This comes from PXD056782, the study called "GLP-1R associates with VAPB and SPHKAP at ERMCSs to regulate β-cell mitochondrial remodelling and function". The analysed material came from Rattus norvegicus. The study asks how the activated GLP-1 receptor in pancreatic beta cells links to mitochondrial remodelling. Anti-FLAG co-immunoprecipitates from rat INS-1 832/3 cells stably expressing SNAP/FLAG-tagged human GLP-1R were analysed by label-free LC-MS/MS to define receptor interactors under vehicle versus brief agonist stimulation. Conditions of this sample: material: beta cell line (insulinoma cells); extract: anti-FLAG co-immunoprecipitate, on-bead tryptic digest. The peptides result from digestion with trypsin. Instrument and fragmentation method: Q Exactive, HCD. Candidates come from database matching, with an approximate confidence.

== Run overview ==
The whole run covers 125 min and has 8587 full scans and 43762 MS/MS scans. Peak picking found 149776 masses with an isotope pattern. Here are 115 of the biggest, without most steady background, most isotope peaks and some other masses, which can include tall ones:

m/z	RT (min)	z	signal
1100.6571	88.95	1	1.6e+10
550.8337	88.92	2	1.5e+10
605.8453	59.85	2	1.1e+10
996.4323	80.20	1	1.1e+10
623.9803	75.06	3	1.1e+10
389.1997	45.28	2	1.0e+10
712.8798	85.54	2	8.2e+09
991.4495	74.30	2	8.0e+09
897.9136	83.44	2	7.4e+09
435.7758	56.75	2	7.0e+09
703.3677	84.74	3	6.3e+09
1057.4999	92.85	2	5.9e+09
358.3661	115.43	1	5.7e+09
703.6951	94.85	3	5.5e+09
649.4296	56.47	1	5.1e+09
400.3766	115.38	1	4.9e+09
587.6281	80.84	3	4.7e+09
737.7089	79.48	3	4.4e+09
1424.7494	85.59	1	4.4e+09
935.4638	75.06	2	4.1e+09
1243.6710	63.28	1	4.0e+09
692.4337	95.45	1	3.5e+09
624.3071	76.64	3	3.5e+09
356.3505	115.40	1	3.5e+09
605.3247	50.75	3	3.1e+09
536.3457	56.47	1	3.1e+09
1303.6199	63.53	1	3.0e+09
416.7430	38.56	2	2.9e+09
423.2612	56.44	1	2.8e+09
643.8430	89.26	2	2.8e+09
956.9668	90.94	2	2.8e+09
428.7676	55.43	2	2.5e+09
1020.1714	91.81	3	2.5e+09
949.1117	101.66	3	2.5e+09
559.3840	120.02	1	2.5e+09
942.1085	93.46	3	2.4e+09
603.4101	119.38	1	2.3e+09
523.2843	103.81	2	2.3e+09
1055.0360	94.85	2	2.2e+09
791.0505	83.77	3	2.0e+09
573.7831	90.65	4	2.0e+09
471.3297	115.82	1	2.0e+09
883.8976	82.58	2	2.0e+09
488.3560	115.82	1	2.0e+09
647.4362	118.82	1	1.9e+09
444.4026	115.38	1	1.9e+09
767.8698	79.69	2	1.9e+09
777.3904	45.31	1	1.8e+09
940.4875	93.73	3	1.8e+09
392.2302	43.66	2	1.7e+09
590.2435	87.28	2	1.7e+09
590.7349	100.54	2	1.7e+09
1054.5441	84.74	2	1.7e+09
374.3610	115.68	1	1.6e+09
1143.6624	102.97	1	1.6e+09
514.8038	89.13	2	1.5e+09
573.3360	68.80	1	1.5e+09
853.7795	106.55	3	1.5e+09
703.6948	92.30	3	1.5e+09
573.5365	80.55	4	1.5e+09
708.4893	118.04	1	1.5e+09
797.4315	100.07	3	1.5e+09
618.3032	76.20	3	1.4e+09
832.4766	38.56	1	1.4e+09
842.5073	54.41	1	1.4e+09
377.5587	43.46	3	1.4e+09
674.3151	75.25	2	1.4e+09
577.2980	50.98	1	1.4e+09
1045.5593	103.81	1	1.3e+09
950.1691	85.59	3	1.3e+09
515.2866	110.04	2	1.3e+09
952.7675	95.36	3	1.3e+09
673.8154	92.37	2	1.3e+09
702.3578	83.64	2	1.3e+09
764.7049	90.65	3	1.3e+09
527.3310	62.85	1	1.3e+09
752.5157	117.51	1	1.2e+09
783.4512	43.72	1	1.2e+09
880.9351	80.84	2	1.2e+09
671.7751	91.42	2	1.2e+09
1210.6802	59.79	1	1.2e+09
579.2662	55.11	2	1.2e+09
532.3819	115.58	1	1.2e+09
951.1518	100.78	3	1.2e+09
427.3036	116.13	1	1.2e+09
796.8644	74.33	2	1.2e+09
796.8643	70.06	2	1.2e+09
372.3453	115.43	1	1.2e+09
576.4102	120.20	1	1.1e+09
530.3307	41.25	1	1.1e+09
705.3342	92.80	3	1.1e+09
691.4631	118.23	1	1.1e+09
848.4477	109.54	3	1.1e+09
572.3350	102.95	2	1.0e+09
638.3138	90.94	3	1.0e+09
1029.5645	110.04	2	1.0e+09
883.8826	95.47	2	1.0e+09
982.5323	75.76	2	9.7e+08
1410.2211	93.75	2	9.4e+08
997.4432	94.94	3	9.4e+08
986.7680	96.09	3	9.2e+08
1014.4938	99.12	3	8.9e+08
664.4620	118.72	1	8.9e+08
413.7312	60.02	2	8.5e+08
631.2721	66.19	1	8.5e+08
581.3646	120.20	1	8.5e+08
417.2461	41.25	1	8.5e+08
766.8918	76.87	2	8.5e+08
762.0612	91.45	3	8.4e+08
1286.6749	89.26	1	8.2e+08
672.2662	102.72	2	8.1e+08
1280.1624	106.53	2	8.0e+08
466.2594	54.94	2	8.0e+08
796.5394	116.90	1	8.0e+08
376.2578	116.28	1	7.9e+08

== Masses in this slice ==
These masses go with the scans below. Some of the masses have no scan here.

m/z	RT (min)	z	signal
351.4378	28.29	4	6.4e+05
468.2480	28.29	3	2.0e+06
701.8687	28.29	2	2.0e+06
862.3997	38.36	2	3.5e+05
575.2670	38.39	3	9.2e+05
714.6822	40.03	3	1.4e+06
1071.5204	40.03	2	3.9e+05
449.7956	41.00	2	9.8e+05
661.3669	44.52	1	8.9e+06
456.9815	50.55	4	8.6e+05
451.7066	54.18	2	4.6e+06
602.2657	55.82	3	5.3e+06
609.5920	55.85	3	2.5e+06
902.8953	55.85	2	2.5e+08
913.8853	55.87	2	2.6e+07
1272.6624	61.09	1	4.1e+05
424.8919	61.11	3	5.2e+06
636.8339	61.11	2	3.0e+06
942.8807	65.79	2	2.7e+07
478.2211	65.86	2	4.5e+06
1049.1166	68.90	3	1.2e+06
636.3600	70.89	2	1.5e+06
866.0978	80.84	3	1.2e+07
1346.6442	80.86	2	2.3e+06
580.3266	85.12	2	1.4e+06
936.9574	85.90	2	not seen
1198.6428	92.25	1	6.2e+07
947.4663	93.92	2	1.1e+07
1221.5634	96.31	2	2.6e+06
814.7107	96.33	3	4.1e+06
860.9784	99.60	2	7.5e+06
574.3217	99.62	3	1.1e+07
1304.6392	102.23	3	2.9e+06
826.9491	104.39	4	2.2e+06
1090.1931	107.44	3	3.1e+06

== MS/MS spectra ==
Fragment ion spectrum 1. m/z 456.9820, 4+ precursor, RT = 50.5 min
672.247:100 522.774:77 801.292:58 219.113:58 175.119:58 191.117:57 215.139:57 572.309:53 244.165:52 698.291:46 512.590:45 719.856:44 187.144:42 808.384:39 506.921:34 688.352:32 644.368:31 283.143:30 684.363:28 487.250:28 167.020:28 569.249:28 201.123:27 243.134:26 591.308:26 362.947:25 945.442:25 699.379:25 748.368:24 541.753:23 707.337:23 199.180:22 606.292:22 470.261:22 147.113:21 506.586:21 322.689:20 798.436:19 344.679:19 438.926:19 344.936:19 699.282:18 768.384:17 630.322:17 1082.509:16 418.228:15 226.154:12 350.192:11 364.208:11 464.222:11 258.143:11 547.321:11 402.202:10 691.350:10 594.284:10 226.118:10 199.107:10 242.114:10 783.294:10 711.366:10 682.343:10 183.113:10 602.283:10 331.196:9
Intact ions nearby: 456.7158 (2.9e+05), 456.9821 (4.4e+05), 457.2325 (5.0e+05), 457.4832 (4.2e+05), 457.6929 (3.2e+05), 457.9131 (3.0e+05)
Proposed peptides:
* FAAPGSLVHHTTGMSSPK: very strong, 99%
Matched peaks:
- y1+, 147.113
- y2+, 244.165
- y3+, 331.196
- y4+, 418.228
- y6+, 606.292
- y7+, 707.337
- y8+, 808.384
- y9+, 945.442
- y10+, 1082.509
- y10++, 541.753
- y13++, 691.350
- y14++, 719.856
- y15++, 768.384
- y15+++, 512.590
- b2+, 219.113
- y2-H2O+, 226.154
- y9-H2O++, 464.222
- y13-H2O++, 682.343
- a2+, 191.117
- int(APG), 226.118
- int(PGS), 242.114
- int(GSL), 258.143

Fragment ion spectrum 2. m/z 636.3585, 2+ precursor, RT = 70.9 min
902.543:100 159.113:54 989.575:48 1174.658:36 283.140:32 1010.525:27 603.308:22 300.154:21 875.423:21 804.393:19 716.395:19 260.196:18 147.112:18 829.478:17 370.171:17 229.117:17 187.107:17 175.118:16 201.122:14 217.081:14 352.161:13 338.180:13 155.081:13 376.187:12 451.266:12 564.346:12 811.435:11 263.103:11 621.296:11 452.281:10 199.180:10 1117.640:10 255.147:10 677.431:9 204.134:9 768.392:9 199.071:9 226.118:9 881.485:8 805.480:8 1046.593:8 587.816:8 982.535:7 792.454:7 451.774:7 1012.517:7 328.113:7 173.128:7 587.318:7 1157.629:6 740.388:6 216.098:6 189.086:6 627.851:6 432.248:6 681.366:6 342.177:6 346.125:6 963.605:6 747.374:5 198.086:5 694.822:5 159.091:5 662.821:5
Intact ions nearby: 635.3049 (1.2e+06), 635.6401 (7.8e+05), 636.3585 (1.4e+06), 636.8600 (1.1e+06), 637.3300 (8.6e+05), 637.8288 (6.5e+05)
Proposed peptides:
* PGQSPQLLIYR: very strong, 99%
Matched peaks:
- y1+, 175.118
- y2+, 338.180
- y3+, 451.266
- y4+, 564.346
- y5+, 677.431
- y6+, 805.480
- y7+, 902.543
- y7++, 451.774
- y8+, 989.575
- y9+, 1117.640
- y10+, 1174.658
- b2+, 155.081
- b3+, 283.140
- b4+, 370.171
- y10-NH3+, 1157.629
- b4-H2O+, 352.161
- a3+, 255.147
- a4+, 342.177
- precursor-NH3++, 627.851
- int(QS-H2O), 198.086
- int(QS), 216.098
- int(PQ), 226.118

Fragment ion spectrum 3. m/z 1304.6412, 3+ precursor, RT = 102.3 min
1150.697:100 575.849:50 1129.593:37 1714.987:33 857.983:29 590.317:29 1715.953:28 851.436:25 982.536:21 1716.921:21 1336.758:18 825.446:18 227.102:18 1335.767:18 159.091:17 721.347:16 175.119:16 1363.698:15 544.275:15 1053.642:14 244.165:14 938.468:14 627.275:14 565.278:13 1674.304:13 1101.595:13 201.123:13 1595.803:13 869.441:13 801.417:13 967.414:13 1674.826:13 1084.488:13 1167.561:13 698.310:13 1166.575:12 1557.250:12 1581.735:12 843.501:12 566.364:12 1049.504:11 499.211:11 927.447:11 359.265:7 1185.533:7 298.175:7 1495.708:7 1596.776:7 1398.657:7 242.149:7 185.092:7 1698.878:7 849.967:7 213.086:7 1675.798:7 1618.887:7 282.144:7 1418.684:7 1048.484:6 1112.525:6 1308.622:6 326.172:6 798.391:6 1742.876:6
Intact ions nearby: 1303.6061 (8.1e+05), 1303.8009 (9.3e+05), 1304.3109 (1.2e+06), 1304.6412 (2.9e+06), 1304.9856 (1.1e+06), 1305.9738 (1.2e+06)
Proposed peptides:
* EGTPDTGQQAVTPDLALACQPCPPAN(deam)GQPPLGSLQALVR: moderate, 80%
Matched peaks:
- y1+, 175.119
- y8+, 843.501
- y10+, 1053.642
- y11+, 1150.697
- y11++, 575.849
- y13+, 1335.767
- y16+, 1618.887
- y17+, 1715.953
- b11+, 1084.488
- b12+, 1185.533
- b16+, 1581.735
- y17-NH3++, 849.967
- b10-H2O+, 967.414
- int(VTP), 298.175
- int(PDL), 326.172
- int(PDTGQ), 499.211
- int(PDTGQQ), 627.275

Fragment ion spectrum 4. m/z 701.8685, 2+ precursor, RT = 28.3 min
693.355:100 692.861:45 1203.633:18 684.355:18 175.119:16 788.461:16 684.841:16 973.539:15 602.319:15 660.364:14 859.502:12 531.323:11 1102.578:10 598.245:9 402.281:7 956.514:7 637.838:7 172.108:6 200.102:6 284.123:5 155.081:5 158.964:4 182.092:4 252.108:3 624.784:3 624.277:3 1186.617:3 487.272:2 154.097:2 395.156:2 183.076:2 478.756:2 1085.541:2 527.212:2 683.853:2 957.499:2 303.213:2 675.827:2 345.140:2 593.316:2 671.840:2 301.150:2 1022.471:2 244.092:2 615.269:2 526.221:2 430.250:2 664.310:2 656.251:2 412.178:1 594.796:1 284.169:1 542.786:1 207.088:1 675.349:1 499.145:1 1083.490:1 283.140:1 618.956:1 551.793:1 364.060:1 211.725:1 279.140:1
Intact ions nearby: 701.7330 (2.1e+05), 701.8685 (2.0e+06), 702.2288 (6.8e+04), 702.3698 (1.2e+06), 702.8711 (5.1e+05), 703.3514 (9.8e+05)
Proposed peptides:
* QATENAKEEVKR: very strong, 99%
Matched peaks:
- y1+, 175.119
- y2+, 303.213
- y3+, 402.281
- y4+, 531.323
- y5+, 660.364
- y6+, 788.461
- y7+, 859.502
- y7++, 430.250
- y8+, 973.539
- y8++, 487.272
- y9+, 1102.578
- y9++, 551.793
- y10+, 1203.633
- y10++, 602.319
- y11++, 637.838
- b2+, 200.102
- b3+, 301.150
- b6+, 615.269
- y8-NH3+, 956.514
- y8-NH3++, 478.756
- y9-H2O++, 542.786
- y10-H2O++, 593.316
- b2-H2O+, 182.092
- b2-NH3+, 183.076
- b3-H2O+, 283.140
- b3-NH3+, 284.123
- b4-H2O+, 412.178
- b5-H2O+, 526.221
- b5-NH3+, 527.212
- b6-NH3+, 598.245
- b10-NH3+, 1083.490
- a2+, 172.108
- precursor-H2O++, 692.861
- precursor-NH3++, 693.355
- int(EN), 244.092
- int(TEN), 345.140

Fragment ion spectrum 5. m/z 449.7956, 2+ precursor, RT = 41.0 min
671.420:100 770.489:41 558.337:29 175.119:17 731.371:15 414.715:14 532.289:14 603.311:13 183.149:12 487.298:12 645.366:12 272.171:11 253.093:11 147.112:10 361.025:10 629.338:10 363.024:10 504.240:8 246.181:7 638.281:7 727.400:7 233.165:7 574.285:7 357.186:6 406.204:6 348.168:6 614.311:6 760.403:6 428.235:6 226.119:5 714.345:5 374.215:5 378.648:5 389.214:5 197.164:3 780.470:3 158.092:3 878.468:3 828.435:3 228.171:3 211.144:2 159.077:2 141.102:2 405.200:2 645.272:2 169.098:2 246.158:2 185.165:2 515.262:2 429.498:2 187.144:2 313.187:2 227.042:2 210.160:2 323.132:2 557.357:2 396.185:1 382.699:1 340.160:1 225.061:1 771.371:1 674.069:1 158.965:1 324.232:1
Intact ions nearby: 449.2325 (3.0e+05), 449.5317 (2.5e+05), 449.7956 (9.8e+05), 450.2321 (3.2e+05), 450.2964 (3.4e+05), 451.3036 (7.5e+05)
Proposed peptides:
* KVLAIQAR: weak, 50%
* KVLALQAR: weak, 50%
Leucine and isoleucine cannot be told apart here.
Matched peaks under the best match:
- y1+, 175.119
- y2+, 246.158
- y3+, 374.215
- y4+, 487.298
- y5+, 558.337
- y6+, 671.420
- y7+, 770.489
- b2+, 228.171
- y1-NH3+, 158.092
- y3-NH3+, 357.186
- b2-H2O+, 210.160
- b2-NH3+, 211.144
- b3-NH3+, 324.232
- int(AIQ), 313.187

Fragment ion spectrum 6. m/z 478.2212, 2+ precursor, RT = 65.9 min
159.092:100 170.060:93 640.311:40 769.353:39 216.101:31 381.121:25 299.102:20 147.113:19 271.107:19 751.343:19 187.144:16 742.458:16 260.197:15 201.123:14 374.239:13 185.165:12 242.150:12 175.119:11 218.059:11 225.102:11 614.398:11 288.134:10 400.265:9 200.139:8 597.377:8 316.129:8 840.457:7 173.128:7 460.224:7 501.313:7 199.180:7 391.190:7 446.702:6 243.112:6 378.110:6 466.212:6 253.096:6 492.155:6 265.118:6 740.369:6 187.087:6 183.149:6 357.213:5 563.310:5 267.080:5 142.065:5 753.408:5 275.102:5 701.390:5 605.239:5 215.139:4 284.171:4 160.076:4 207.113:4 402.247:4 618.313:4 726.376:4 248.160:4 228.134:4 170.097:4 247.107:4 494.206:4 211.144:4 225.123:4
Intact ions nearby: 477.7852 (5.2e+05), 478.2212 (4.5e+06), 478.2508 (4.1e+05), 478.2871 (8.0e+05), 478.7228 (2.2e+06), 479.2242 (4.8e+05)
Proposed peptides:
* WEYCNLK: very strong, 99%
Matched peaks:
- y1+, 147.113
- y2+, 260.197
- y3+, 374.239
- y5+, 640.311
- y6+, 769.353
- b2+, 316.129
- y3-NH3+, 357.213
- y4-NH3+, 460.224
- y6-H2O+, 751.343
- a2+, 288.134
- int(YCN), 381.121
- int(YCNL), 494.206
- immonium W, 159.092

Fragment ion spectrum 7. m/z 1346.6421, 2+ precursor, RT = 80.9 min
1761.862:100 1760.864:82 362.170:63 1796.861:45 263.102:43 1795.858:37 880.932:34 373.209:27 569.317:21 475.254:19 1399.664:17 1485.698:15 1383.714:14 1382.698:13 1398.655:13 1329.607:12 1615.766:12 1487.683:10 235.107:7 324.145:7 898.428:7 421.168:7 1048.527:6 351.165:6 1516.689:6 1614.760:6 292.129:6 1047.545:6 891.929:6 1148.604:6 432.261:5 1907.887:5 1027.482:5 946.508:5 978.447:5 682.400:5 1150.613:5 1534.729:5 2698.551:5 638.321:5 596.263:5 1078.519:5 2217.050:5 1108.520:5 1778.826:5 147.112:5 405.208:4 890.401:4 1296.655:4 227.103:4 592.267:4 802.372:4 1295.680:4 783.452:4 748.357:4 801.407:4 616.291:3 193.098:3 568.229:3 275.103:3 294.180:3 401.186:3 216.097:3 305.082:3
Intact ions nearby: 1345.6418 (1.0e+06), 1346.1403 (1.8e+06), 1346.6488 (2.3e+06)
Proposed peptides:
* DFVIYQEPNVSPSHVTENNFPEK at M+2: very strong, 98%
Matched peaks:
- y1+, 147.112
- y3+, 373.209
- y6+, 748.357
- y8+, 978.447
- y12+, 1398.655
- y13+, 1485.698
- y16+, 1795.858
- y16++, 898.428
- y19++, 1108.520
- b2+, 263.102
- b3+, 362.170
- b4+, 475.254
- b5+, 638.321
- y16-NH3+, 1778.826
- y17-NH3+, 1907.887
- b16-NH3+, 1796.861
- a2+, 235.107
- int(YQE), 421.168
- y12+ isotope, 1399.664

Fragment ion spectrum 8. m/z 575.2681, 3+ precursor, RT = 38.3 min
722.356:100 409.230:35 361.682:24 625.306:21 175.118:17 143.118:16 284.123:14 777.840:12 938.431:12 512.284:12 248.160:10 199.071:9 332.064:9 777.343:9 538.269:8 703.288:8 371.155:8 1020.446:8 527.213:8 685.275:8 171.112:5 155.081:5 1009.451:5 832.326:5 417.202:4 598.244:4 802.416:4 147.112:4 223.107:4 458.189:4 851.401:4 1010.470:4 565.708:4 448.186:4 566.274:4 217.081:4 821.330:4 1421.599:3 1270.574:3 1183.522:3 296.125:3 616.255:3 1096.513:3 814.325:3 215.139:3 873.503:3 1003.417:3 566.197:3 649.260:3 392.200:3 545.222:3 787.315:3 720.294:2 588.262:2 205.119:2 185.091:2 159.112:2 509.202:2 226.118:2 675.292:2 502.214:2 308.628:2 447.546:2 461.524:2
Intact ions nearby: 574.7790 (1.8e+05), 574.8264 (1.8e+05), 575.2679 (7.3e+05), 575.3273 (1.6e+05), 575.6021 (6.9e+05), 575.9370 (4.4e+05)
Proposed peptides:
* AVPGESSSASEPSEPHR: very strong, 99%
Matched peaks:
- y1+, 175.118
- y3+, 409.230
- y3++, 205.119
- y4+, 538.269
- y5+, 625.306
- y6+, 722.356
- y6++, 361.682
- y7+, 851.401
- y8+, 938.431
- y10+, 1096.513
- y11+, 1183.522
- y12+, 1270.574
- y15++, 777.343
- b2+, 171.112
- y3-NH3+, 392.200
- y7-H2O++, 417.202
- y14-NH3++, 720.294
- a2+, 143.118
- int(PG), 155.081
- int(PS), 185.091
- int(ES-H2O), 199.071
- int(ES), 217.081
- int(PGE), 284.123
- int(PGES), 371.155
- int(PGESS), 458.189
- int(PGESSS), 545.222
- y15++ isotope, 777.840

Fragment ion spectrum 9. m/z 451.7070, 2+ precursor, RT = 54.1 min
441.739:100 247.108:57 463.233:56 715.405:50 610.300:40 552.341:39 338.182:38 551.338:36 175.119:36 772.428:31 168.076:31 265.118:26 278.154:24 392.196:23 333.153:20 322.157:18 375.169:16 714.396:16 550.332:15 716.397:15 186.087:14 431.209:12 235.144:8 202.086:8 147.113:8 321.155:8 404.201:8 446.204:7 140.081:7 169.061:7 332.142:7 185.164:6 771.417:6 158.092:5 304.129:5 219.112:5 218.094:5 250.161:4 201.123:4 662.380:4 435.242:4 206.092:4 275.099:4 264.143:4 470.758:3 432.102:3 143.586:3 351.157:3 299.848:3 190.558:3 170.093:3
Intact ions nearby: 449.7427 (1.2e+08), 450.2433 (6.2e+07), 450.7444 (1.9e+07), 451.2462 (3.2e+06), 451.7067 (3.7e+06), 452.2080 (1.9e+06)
Proposed peptides:
* EYFANMK: strong, 95%
Matched peaks:
- y1+, 147.113
- y2+, 278.154
- y3+, 392.196
- y4+, 463.233
- y5+, 610.300
- y3-NH3+, 375.169
- y4-NH3+, 446.204
- b2-H2O+, 275.099
- a2+, 265.118
- int(FAN), 333.153

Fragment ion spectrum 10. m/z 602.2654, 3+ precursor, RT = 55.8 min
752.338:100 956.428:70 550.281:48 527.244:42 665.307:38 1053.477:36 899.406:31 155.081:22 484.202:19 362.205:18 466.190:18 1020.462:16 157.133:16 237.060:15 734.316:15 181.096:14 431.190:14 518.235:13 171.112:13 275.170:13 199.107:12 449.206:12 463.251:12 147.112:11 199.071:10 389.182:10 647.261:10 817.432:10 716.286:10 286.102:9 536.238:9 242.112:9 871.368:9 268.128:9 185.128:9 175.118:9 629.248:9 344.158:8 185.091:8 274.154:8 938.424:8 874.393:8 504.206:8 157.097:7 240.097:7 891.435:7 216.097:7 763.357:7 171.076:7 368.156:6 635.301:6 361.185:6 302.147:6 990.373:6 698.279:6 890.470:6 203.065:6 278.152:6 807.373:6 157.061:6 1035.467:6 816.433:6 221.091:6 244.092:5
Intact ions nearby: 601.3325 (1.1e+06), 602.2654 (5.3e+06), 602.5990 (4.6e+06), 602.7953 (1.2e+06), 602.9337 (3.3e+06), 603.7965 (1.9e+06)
Proposed peptides:
* ESSPTYSPGFSDSTSGAK: very strong, 99%
Matched peaks:
- y1+, 147.112
- y3+, 275.170
- y4+, 362.205
- y5+, 463.251
- y6+, 550.281
- y7+, 665.307
- y8+, 752.338
- y9+, 899.406
- y10+, 956.428
- y11+, 1053.477
- y11++, 527.244
- y8-NH3++, 368.156
- y10-H2O+, 938.424
- y11-H2O+, 1035.467
- y11-H2O++, 518.235
- b2-H2O+, 199.071
- b3-H2O+, 286.102
- b5-H2O+, 484.202
- b6-H2O+, 647.261
- int(PG), 155.081
- int(SP-CO), 157.097
- int(PT-CO), 171.112
- int(PT-H2O), 181.096
- int(SP), 185.091
- int(PT), 199.107
- int(SD), 203.065
- int(SGA), 216.097
- int(SPG), 242.112
- int(PGF), 302.147
- int(SPGF), 389.182
- int(PGFSD), 504.206

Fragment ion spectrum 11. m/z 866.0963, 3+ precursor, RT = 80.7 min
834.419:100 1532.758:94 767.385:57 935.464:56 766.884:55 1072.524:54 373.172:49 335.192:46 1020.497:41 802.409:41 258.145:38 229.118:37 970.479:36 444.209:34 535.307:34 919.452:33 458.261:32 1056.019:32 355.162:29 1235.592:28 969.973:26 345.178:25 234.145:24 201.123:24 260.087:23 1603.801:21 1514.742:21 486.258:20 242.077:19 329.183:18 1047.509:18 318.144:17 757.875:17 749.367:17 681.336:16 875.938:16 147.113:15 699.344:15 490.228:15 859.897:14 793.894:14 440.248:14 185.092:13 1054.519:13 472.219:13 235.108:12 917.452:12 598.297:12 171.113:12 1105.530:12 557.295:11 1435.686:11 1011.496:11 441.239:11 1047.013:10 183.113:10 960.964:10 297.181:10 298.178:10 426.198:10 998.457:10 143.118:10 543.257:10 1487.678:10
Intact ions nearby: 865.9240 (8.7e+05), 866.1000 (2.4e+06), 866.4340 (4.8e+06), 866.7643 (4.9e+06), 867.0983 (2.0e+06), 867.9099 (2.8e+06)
Proposed peptides:
* LDSGLATTSFAPSLYHTPSDTVTSK: very strong, 99%
Matched peaks:
- y1+, 147.113
- y2+, 234.145
- y3+, 335.192
- y5+, 535.307
- y8+, 834.419
- y9+, 935.464
- y10+, 1072.524
- y11+, 1235.592
- y14+, 1532.758
- y14++, 766.884
- y15+, 1603.801
- y15++, 802.409
- y16++, 875.938
- y17++, 919.452
- y18++, 969.973
- y19++, 1020.497
- y20++, 1056.019
- b2+, 229.118
- b4+, 373.172
- b5+, 486.258
- b6+, 557.295
- y9-H2O+, 917.452
- y10-H2O+, 1054.519
- y14-H2O+, 1514.742
- y14-H2O++, 757.875
- y15-NH3++, 793.894
- y18-H2O++, 960.964
- y19-H2O++, 1011.496
- y20-H2O++, 1047.013
- y20-NH3++, 1047.509
- b4-H2O+, 355.162
- a2+, 201.123
- a4+, 345.178
- a5+, 458.261
- int(GL-CO), 143.118
- int(GL), 171.113
- int(PS), 185.092
- int(SF), 235.108
- int(DSG-H2O), 242.077
- int(SGL), 258.145
- int(DSG), 260.087
- int(PSL), 298.178
- int(SGLA), 329.183
- int(PSLYH), 598.297
- int(PSLYHT), 699.344
- y14++ isotope, 767.385
- y18++ isotope, 970.479

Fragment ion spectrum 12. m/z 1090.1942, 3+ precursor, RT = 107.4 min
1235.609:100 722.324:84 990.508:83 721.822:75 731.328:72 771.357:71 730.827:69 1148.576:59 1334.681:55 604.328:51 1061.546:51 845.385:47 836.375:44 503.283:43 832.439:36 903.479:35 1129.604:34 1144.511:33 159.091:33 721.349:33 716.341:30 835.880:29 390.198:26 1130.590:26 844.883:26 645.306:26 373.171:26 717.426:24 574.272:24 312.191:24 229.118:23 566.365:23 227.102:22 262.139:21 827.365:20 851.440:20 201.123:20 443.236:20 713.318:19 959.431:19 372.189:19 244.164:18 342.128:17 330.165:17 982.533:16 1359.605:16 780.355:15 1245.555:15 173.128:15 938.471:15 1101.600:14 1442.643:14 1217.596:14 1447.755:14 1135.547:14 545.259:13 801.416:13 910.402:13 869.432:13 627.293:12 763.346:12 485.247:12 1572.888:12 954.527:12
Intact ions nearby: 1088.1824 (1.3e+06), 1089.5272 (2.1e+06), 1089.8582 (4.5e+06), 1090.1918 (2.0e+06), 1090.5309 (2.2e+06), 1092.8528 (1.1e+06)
Proposed peptides:
* TPLMMAAENGQTNTVEMLVSSASADLTLQDK at M+2: very strong, 99%
Matched peaks:
- y2+, 262.139
- y3+, 390.198
- y4+, 503.283
- y5+, 604.328
- y7+, 832.439
- y8+, 903.479
- y9+, 990.508
- y10+, 1061.546
- y11+, 1148.576
- y12+, 1235.609
- y13+, 1334.681
- y14+, 1447.755
- b3+, 312.191
- b4+, 443.236
- b5+, 574.272
- b6+, 645.306
- b7+, 716.341
- b8+, 845.385
- b9+, 959.431
- b11+, 1144.511
- b12+, 1245.555
- b13+, 1359.605
- y3-H2O+, 372.189
- y3-NH3+, 373.171
- y12-H2O+, 1217.596
- b6-H2O+, 627.293
- b14-H2O+, 1442.643
- int(TV-CO), 173.128
- int(TV), 201.123
- int(VE), 229.118
- int(TVE), 330.165

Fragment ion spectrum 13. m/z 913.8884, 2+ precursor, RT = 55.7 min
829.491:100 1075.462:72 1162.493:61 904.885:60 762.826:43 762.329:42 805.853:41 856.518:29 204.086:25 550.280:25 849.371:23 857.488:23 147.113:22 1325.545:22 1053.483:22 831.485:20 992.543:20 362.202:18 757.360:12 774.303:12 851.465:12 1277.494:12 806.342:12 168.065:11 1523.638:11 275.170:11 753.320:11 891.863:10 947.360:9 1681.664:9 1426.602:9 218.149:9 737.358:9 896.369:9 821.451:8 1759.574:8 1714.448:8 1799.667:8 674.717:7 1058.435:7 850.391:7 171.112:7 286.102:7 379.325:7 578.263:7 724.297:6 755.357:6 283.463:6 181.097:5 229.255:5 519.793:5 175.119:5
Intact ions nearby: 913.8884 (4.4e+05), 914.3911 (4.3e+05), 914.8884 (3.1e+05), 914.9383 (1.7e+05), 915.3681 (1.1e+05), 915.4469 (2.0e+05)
Relative to scan 10, the neutral mass is about 21.99 Da heavier. Shared peaks include that scan's y1+, y3+, y4+ and y6+. Shifted by that mass: that scan's y11+ to 1075.462.
Proposed peptides:
* ESSPTYSPGFSDSTSGAK with a sodium ion in place of a proton (+21.982 Da) (unlocalised): strong, 90%
Matched peaks:
- y1+, 147.113
- y2+, 218.149
- y3+, 275.170
- y4+, 362.202
- y6+, 550.280
- y11+, 1075.462
- y12+, 1162.493
- y13+, 1325.545
- y14+, 1426.602
- y15+, 1523.638
- y15++, 762.329
- y16++, 805.853
- b8+, 849.371
- b12+, 1277.494
- y11-NH3+, 1058.435
- y15-H2O++, 753.320
- b3-H2O+, 286.102
- precursor-H2O++, 904.885
- y15++ isotope, 762.826

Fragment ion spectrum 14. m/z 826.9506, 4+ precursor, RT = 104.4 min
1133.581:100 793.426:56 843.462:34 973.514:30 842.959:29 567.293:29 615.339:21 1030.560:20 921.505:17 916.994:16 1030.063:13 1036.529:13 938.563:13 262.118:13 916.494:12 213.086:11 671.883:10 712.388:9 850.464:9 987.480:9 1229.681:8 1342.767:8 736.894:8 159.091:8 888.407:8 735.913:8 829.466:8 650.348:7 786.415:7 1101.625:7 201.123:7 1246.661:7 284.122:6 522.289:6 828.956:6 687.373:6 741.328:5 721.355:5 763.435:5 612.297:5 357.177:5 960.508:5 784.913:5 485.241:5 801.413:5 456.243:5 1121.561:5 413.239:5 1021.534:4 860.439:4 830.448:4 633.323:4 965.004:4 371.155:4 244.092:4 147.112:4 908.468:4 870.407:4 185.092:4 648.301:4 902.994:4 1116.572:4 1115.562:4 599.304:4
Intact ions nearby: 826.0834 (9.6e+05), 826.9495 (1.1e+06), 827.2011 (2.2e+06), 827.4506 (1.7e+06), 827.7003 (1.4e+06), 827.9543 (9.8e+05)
Proposed peptides:
* LPINHHIIYQLQDVFNLLPDASLQEFVK: very strong, 99%
Matched peaks:
- y1+, 147.112
- y4+, 522.289
- y5+, 650.348
- y6+, 763.435
- y7+, 850.464
- y8+, 921.505
- y9+, 1036.529
- y10+, 1133.581
- y10++, 567.293
- y11+, 1246.661
- b6+, 712.388
- b7++, 413.239
- b8+, 938.563
- b9+, 1101.625
- b10+, 1229.681
- b10++, 615.339
- b11+, 1342.767
- b11++, 671.883
- b12++, 735.913
- b13++, 793.426
- b14++, 842.959
- b15++, 916.494
- b16++, 973.514
- b17++, 1030.063
- y5-NH3+, 633.323
- y10-H2O+, 1115.562
- b13-NH3++, 784.913
- b16-NH3++, 965.004
- b17-NH3++, 1021.534
- int(PD-CO), 185.092
- int(SL), 201.123
- int(PD), 213.086
- int(QD), 244.092
- int(FN), 262.118
- int(PDA), 284.122
- int(LQD), 357.177
- int(PDAS), 371.155
- int(LQDV), 456.243
- int(PINHH), 599.304
- int(PDASLQ), 612.297
- b14++ isotope, 843.462
- b15++ isotope, 916.994
- b17++ isotope, 1030.560
- y10-H2O+ isotope, 1116.572

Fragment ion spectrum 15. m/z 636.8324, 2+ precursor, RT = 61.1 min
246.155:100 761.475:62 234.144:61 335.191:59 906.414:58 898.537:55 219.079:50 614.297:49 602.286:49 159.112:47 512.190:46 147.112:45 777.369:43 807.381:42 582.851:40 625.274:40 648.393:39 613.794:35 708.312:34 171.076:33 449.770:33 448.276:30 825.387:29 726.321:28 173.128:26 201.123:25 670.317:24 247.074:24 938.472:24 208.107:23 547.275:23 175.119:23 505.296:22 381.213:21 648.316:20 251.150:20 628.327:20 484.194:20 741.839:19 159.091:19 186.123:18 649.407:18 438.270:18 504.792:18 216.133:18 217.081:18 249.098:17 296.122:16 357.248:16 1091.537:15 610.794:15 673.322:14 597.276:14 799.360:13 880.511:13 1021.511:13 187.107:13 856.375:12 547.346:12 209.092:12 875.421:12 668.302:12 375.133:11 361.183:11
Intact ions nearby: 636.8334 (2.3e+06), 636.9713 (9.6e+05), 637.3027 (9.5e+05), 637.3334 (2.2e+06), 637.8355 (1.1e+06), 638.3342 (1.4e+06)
Proposed peptides:
* DMQHLTVLTSK: very strong, 99%
Matched peaks:
- y1+, 147.112
- y2+, 234.144
- y3+, 335.191
- y4+, 448.276
- y5+, 547.346
- y6+, 648.393
- y7+, 761.475
- y8+, 898.537
- y8++, 449.770
- b2+, 247.074
- b3+, 375.133
- b4+, 512.190
- b5+, 625.274
- b6+, 726.321
- b7+, 825.387
- b8+, 938.472
- y2-H2O+, 216.133
- y9-H2O++, 504.792
- b6-H2O+, 708.312
- b7-H2O+, 807.381
- b9-H2O+, 1021.511
- a2+, 219.079
- a4+, 484.194
- a5+, 597.276
- int(TV-CO), 173.128
- int(TV), 201.123
- int(HL), 251.150
- y9-H2O++ isotope, 505.296

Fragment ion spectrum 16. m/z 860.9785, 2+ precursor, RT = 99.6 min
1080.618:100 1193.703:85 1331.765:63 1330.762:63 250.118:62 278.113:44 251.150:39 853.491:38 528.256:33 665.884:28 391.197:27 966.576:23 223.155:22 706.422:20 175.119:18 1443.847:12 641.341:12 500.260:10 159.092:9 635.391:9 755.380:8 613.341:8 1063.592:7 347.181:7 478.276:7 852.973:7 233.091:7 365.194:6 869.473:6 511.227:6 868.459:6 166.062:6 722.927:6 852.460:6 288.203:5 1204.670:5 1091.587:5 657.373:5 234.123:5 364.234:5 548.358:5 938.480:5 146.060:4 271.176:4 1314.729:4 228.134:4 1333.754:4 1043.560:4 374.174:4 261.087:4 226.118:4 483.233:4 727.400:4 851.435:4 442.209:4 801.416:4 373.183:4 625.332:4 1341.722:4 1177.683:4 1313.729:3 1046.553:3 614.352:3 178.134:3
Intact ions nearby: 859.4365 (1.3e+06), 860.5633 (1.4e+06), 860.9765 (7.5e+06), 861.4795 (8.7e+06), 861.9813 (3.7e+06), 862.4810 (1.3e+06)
Proposed peptides:
* NYIHLNLFASFILR: very strong, 99%
Matched peaks:
- y1+, 175.119
- y2+, 288.203
- y4+, 548.358
- y5+, 635.391
- y6+, 706.422
- y7+, 853.491
- y8+, 966.576
- y9+, 1080.618
- y10+, 1193.703
- y11+, 1330.762
- y11++, 665.884
- y12+, 1443.847
- b2+, 278.113
- b3+, 391.197
- b4+, 528.256
- b5+, 641.341
- b6+, 755.380
- b7+, 868.459
- y2-NH3+, 271.176
- y9-NH3+, 1063.592
- y11-NH3+, 1313.729
- y11-NH3++, 657.373
- b2-NH3+, 261.087
- b3-H2O+, 373.183
- b3-NH3+, 374.174
- b4-NH3+, 511.227
- b7-NH3+, 851.435
- a2+, 250.118
- a4+, 500.260
- a5+, 613.341
- precursor-NH3++, 852.460
- int(IH-CO), 223.155
- int(LN), 228.134
- int(IH), 251.150
- int(IHL), 364.234
- int(HLN), 365.194
- int(IHLN), 478.276
- y11-NH3+ isotope, 1314.729
- y11+ isotope, 1331.765

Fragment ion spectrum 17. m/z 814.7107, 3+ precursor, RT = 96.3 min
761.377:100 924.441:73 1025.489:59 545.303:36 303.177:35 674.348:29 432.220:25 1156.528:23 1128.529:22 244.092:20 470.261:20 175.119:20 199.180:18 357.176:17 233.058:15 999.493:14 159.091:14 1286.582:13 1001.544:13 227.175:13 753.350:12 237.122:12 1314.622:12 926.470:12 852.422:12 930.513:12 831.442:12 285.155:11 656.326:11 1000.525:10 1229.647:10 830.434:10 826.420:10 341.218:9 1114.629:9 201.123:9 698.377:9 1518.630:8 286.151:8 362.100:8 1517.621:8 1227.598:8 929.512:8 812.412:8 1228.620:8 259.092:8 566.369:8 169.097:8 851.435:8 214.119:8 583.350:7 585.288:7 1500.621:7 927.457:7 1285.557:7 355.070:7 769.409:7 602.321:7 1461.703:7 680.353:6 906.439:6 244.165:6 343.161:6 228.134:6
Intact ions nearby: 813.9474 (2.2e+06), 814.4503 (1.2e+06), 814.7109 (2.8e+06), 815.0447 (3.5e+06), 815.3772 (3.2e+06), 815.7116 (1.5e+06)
Proposed peptides:
* ILNEIDAGVCEEMTYSEIEQR: very strong, 99%
Matched peaks:
- y1+, 175.119
- y2+, 303.177
- y3+, 432.220
- y4+, 545.303
- y5+, 674.348
- y6+, 761.377
- y7+, 924.441
- y8+, 1025.489
- y9+, 1156.528
- y12+, 1517.621
- b2+, 227.175
- b3+, 341.218
- b4+, 470.261
- b6+, 698.377
- b7+, 769.409
- b12+, 1286.582
- y2-NH3+, 286.151
- y7-H2O+, 906.439
- a2+, 199.180
- int(LN), 228.134
- int(CE), 233.058
- int(NE), 244.092
- int(EE), 259.092
- int(DAGV), 343.161
- int(LNE), 357.176
- int(CEE), 362.100
- y12+ isotope, 1518.630

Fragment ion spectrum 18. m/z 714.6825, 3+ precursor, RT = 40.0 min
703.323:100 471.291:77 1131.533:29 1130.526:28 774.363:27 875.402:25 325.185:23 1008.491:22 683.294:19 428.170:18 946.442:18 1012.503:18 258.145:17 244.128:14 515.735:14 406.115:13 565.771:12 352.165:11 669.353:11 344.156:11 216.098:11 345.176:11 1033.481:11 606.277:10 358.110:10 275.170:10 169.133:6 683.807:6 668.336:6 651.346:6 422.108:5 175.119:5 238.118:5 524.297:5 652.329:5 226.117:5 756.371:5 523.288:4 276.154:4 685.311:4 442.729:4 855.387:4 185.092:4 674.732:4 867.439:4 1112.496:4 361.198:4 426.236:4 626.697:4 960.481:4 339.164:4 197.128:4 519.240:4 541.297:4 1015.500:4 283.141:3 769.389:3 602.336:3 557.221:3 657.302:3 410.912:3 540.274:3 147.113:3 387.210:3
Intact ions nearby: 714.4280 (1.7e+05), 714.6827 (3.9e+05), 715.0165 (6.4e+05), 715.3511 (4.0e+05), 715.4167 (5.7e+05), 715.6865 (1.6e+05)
Proposed peptides:
* DKTPVQSQQPSATAPSGADEK: very strong, 99%
Matched peaks:
- y1+, 147.113
- y2+, 276.154
- y5+, 519.240
- y6+, 606.277
- y7+, 703.323
- y7++, 352.165
- y8+, 774.363
- y9+, 875.402
- y10+, 946.442
- y11+, 1033.481
- y12+, 1130.526
- y12++, 565.771
- b2+, 244.128
- b3+, 345.176
- b5+, 541.297
- b6+, 669.353
- b8++, 442.729
- b9+, 1012.503
- y2-H2O+, 258.145
- y7-H2O+, 685.311
- b2-H2O+, 226.117
- b5-H2O+, 523.288
- b6-H2O+, 651.346
- b6-NH3+, 652.329
- int(PV-CO), 169.133
- int(PS), 185.092
- int(PV), 197.128
- int(QS), 216.098
- int(PVQ), 325.185
- int(QSQ), 344.156
- int(TPVQ), 426.236
- int(PVQSQ), 540.274
- int(PSGADE), 557.221
- int(PVQSQQ), 668.336
- y12+ isotope, 1131.533

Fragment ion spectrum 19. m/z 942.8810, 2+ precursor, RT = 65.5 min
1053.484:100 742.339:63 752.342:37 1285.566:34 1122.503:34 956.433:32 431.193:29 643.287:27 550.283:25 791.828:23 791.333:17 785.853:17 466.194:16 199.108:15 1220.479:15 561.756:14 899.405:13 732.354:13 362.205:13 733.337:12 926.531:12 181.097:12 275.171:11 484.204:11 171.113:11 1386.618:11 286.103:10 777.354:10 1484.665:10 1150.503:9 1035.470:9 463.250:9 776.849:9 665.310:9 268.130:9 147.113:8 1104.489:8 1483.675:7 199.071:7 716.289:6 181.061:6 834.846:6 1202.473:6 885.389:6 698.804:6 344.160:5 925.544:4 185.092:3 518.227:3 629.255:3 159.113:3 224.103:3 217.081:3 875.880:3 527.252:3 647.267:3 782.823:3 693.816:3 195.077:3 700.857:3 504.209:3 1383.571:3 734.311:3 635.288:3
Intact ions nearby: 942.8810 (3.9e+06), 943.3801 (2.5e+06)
Relative to scan 10, this peptide measures about 79.97 Da heavier. The peaks in common include that scan's y5+, y6+, y7+, y8+, y9+, y10+, y11+ and y11++.
Proposed peptides:
* ESSPTYS(ph)PGFSDSTSGAK: very strong, 99%
Matched peaks:
- y1+, 147.113
- y3+, 275.171
- y4+, 362.205
- y5+, 463.250
- y6+, 550.283
- y7+, 665.310
- y8+, 752.342
- y9+, 899.405
- y10+, 956.433
- y11+, 1053.484
- y11++, 527.252
- y12+, 1220.479
- y15++, 791.333
- y16++, 834.846
- b2+, 217.081
- y11-H2O+, 1035.470
- y12-H3PO4+, 1122.503
- y12-H2O+, 1202.473
- y12-H3PO4++, 561.756
- y13-H3PO4+, 1285.566
- y13-H3PO4++, 643.287
- y14-H3PO4+, 1386.618
- y14-H3PO4++, 693.816
- y15-H3PO4+, 1483.675
- y15-H3PO4++, 742.339
- y15-NH3++, 782.823
- y16-H3PO4++, 785.853
- b2-H2O+, 199.071
- b3-H2O+, 286.103
- b5-H2O+, 484.204
- b6-H2O+, 647.267
- b7-H3PO4+, 734.311
- int(PT-CO), 171.113
- int(PT-H2O), 181.097
- int(SP), 185.092
- int(PT), 199.108
- int(PGFSD), 504.209
- y15++ isotope, 791.828

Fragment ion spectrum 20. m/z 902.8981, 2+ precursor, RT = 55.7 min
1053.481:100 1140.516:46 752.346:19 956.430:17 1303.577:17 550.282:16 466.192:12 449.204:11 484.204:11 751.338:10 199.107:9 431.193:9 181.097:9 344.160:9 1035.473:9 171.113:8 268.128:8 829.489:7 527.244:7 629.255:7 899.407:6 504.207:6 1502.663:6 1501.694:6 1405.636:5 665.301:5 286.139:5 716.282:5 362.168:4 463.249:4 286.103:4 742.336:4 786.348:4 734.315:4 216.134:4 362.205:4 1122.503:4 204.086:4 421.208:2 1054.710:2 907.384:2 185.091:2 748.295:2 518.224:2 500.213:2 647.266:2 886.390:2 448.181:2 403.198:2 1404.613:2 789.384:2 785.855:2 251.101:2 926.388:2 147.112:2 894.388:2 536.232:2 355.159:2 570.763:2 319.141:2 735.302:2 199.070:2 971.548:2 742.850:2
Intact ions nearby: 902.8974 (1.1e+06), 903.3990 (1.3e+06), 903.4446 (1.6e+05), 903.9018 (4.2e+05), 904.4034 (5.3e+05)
Same neutral mass as scan 10, at another charge and at about the same time. Shared peaks include that scan's y5+, y6+, y7+, y8+, y9+, y10+, y11+ and y11++.
Proposed peptides:
* ESSPTYSPGFSDSTSGAK: very strong, 99%
Matched peaks:
- y1+, 147.112
- y4+, 362.205
- y5+, 463.249
- y6+, 550.282
- y7+, 665.301
- y8+, 752.346
- y9+, 899.407
- y10+, 956.430
- y11+, 1053.481
- y11++, 527.244
- y12+, 1140.516
- y12++, 570.763
- y13+, 1303.577
- y14+, 1404.613
- y15+, 1501.694
- y15++, 751.338
- y11-H2O+, 1035.473
- y12-H2O+, 1122.503
- y15-H2O++, 742.336
- y16-H2O++, 785.855
- y16-NH3++, 786.348
- b2-H2O+, 199.070
- b3-H2O+, 286.103
- b5-H2O+, 484.204
- b6-H2O+, 647.266
- precursor-NH3++, 894.388
- int(PT-CO), 171.113
- int(PT-H2O), 181.097
- int(SP), 185.091
- int(PT), 199.107
- int(YS), 251.101
- int(SPT-H2O), 268.128
- int(SPT), 286.139
- int(PTY-H2O), 344.160
- int(PTY), 362.168
- int(SPTY), 449.204
- int(PGFSD), 504.207

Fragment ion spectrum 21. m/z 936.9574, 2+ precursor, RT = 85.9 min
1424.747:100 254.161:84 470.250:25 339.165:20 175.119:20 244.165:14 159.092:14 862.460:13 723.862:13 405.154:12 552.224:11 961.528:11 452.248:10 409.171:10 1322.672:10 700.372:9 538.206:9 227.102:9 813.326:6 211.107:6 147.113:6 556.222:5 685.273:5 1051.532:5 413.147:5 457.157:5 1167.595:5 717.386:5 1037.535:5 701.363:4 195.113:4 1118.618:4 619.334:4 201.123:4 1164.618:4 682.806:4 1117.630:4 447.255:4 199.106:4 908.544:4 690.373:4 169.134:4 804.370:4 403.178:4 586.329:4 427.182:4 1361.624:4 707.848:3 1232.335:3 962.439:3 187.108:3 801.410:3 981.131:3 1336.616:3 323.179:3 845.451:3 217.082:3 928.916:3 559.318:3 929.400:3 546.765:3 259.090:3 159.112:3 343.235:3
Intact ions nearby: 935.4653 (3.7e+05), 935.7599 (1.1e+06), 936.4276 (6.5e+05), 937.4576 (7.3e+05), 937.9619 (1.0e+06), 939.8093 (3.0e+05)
Proposed peptides:
* (pyro)-QVDTEEAGVVTAATASNVK: strong, 90%
Matched peaks:
- y1+, 147.113
- y4+, 447.255
- y6+, 619.334
- y7+, 690.373
- y9+, 862.460
- y10+, 961.528
- y12+, 1117.630
- y12++, 559.318
- b2+, 211.107
- b4+, 427.182
- b5+, 556.222
- b6+, 685.273
- b8+, 813.326
- b4-H2O+, 409.171
- b5-H2O+, 538.206

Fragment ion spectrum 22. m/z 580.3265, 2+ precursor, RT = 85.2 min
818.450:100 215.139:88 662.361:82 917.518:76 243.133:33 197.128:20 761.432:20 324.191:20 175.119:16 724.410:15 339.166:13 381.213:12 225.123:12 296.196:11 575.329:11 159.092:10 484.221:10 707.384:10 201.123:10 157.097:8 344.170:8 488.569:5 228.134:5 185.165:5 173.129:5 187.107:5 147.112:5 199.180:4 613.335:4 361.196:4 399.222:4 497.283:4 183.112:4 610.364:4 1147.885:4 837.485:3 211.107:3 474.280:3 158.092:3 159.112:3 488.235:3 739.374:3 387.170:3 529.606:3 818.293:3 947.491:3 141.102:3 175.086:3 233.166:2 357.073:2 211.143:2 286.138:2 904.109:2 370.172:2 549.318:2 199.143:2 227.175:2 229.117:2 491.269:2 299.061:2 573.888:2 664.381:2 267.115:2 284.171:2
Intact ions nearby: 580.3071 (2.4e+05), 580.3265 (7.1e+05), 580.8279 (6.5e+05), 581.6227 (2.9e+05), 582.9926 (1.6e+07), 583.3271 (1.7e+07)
Proposed peptides:
* EIVGVSTIWR: very strong, 99%
Matched peaks:
- y1+, 175.119
- y2+, 361.196
- y3+, 474.280
- y4+, 575.329
- y5+, 662.361
- y6+, 761.432
- y6++, 381.213
- y7+, 818.450
- y8+, 917.518
- b2+, 243.133
- b4+, 399.222
- y1-NH3+, 158.092
- y2-NH3+, 344.170
- b2-H2O+, 225.123
- b3-H2O+, 324.191
- a2+, 215.139
- int(VG), 157.097
- int(VS-CO), 159.112
- int(VS), 187.107
- immonium W, 159.092

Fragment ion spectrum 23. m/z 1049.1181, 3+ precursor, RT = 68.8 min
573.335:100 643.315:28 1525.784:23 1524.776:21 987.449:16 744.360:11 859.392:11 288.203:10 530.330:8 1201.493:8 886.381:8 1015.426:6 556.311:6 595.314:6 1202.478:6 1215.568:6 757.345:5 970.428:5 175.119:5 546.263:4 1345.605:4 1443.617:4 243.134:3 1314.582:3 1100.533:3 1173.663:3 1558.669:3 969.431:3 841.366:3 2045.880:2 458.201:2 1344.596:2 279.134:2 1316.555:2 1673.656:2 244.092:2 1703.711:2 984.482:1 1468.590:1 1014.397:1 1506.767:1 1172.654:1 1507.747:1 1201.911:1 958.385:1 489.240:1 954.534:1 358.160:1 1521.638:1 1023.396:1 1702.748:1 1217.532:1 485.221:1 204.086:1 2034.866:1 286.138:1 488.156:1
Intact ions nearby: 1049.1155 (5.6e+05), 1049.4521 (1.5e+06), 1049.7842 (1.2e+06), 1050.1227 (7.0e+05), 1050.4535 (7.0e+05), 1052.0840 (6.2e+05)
Proposed peptides:
* GREDGELEEGELEDDGAEDIQDTPGGQER: very strong, 99%
Matched peaks:
- y1+, 175.119
- y4+, 489.240
- y5+, 546.263
- y6+, 643.315
- y7+, 744.360
- y8+, 859.392
- y9+, 987.449
- y10+, 1100.533
- y11+, 1215.568
- y12+, 1344.596
- y16+, 1702.748
- b4+, 458.201
- b7+, 757.345
- b8+, 886.381
- b9+, 1015.426
- b11+, 1201.493
- b12+, 1314.582
- b13+, 1443.617
- b14+, 1558.669
- b15+, 1673.656
- b19++, 1023.396
- y8-H2O+, 841.366
- y9-H2O+, 969.431
- y9-NH3+, 970.428
- y9-H2O++, 485.221
- b19-H2O++, 1014.397
- int(DGA), 244.092
- int(LED), 358.160

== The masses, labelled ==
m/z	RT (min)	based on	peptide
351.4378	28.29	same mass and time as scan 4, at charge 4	QATENAKEEVKR
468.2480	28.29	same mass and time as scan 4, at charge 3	QATENAKEEVKR
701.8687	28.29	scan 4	QATENAKEEVKR
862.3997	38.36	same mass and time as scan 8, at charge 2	AVPGESSSASEPSEPHR
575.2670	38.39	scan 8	AVPGESSSASEPSEPHR
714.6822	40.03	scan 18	DKTPVQSQQPSATAPSGADEK
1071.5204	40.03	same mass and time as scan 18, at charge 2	DKTPVQSQQPSATAPSGADEK
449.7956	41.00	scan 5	KVLAIQAR (I or L uncertain)
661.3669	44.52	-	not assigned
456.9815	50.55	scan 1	FAAPGSLVHHTTGMSSPK
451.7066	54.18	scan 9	EYFANMK
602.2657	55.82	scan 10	ESSPTYSPGFSDSTSGAK
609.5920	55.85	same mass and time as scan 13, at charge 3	ESSPTYSPGFSDSTSGAK, carrying a sodium ion in place of a proton (+21.982 Da) at an undetermined site
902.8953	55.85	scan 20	ESSPTYSPGFSDSTSGAK
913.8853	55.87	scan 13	ESSPTYSPGFSDSTSGAK with a sodium ion in place of a proton (+21.982 Da); the site is not settled
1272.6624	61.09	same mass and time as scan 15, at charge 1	DMQHLTVLTSK
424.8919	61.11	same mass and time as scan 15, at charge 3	DMQHLTVLTSK
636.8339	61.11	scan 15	DMQHLTVLTSK
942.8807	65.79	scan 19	ESSPTYS(ph)PGFSDSTSGAK
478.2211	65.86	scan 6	WEYCNLK
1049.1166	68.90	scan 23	GREDGELEEGELEDDGAEDIQDTPGGQER
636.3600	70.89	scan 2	PGQSPQLLIYR
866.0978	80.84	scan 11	LDSGLATTSFAPSLYHTPSDTVTSK
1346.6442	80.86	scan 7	DFVIYQEPNVSPSHVTENNFPEK at M+2
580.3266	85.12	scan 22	EIVGVSTIWR
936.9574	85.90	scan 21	(pyro)-QVDTEEAGVVTAATASNVK
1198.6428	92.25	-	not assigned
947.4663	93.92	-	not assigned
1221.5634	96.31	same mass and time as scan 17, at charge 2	ILNEIDAGVCEEMTYSEIEQR
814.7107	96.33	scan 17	ILNEIDAGVCEEMTYSEIEQR
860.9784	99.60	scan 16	NYIHLNLFASFILR
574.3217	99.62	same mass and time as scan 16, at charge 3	NYIHLNLFASFILR
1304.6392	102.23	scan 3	EGTPDTGQQAVTPDLALACQPCPPAN(deam)GQPPLGSLQALVR (uncertain)
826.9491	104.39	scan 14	LPINHHIIYQLQDVFNLLPDASLQEFVK
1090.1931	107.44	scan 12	TPLMMAAENGQTNTVEMLVSSASADLTLQDK at M+2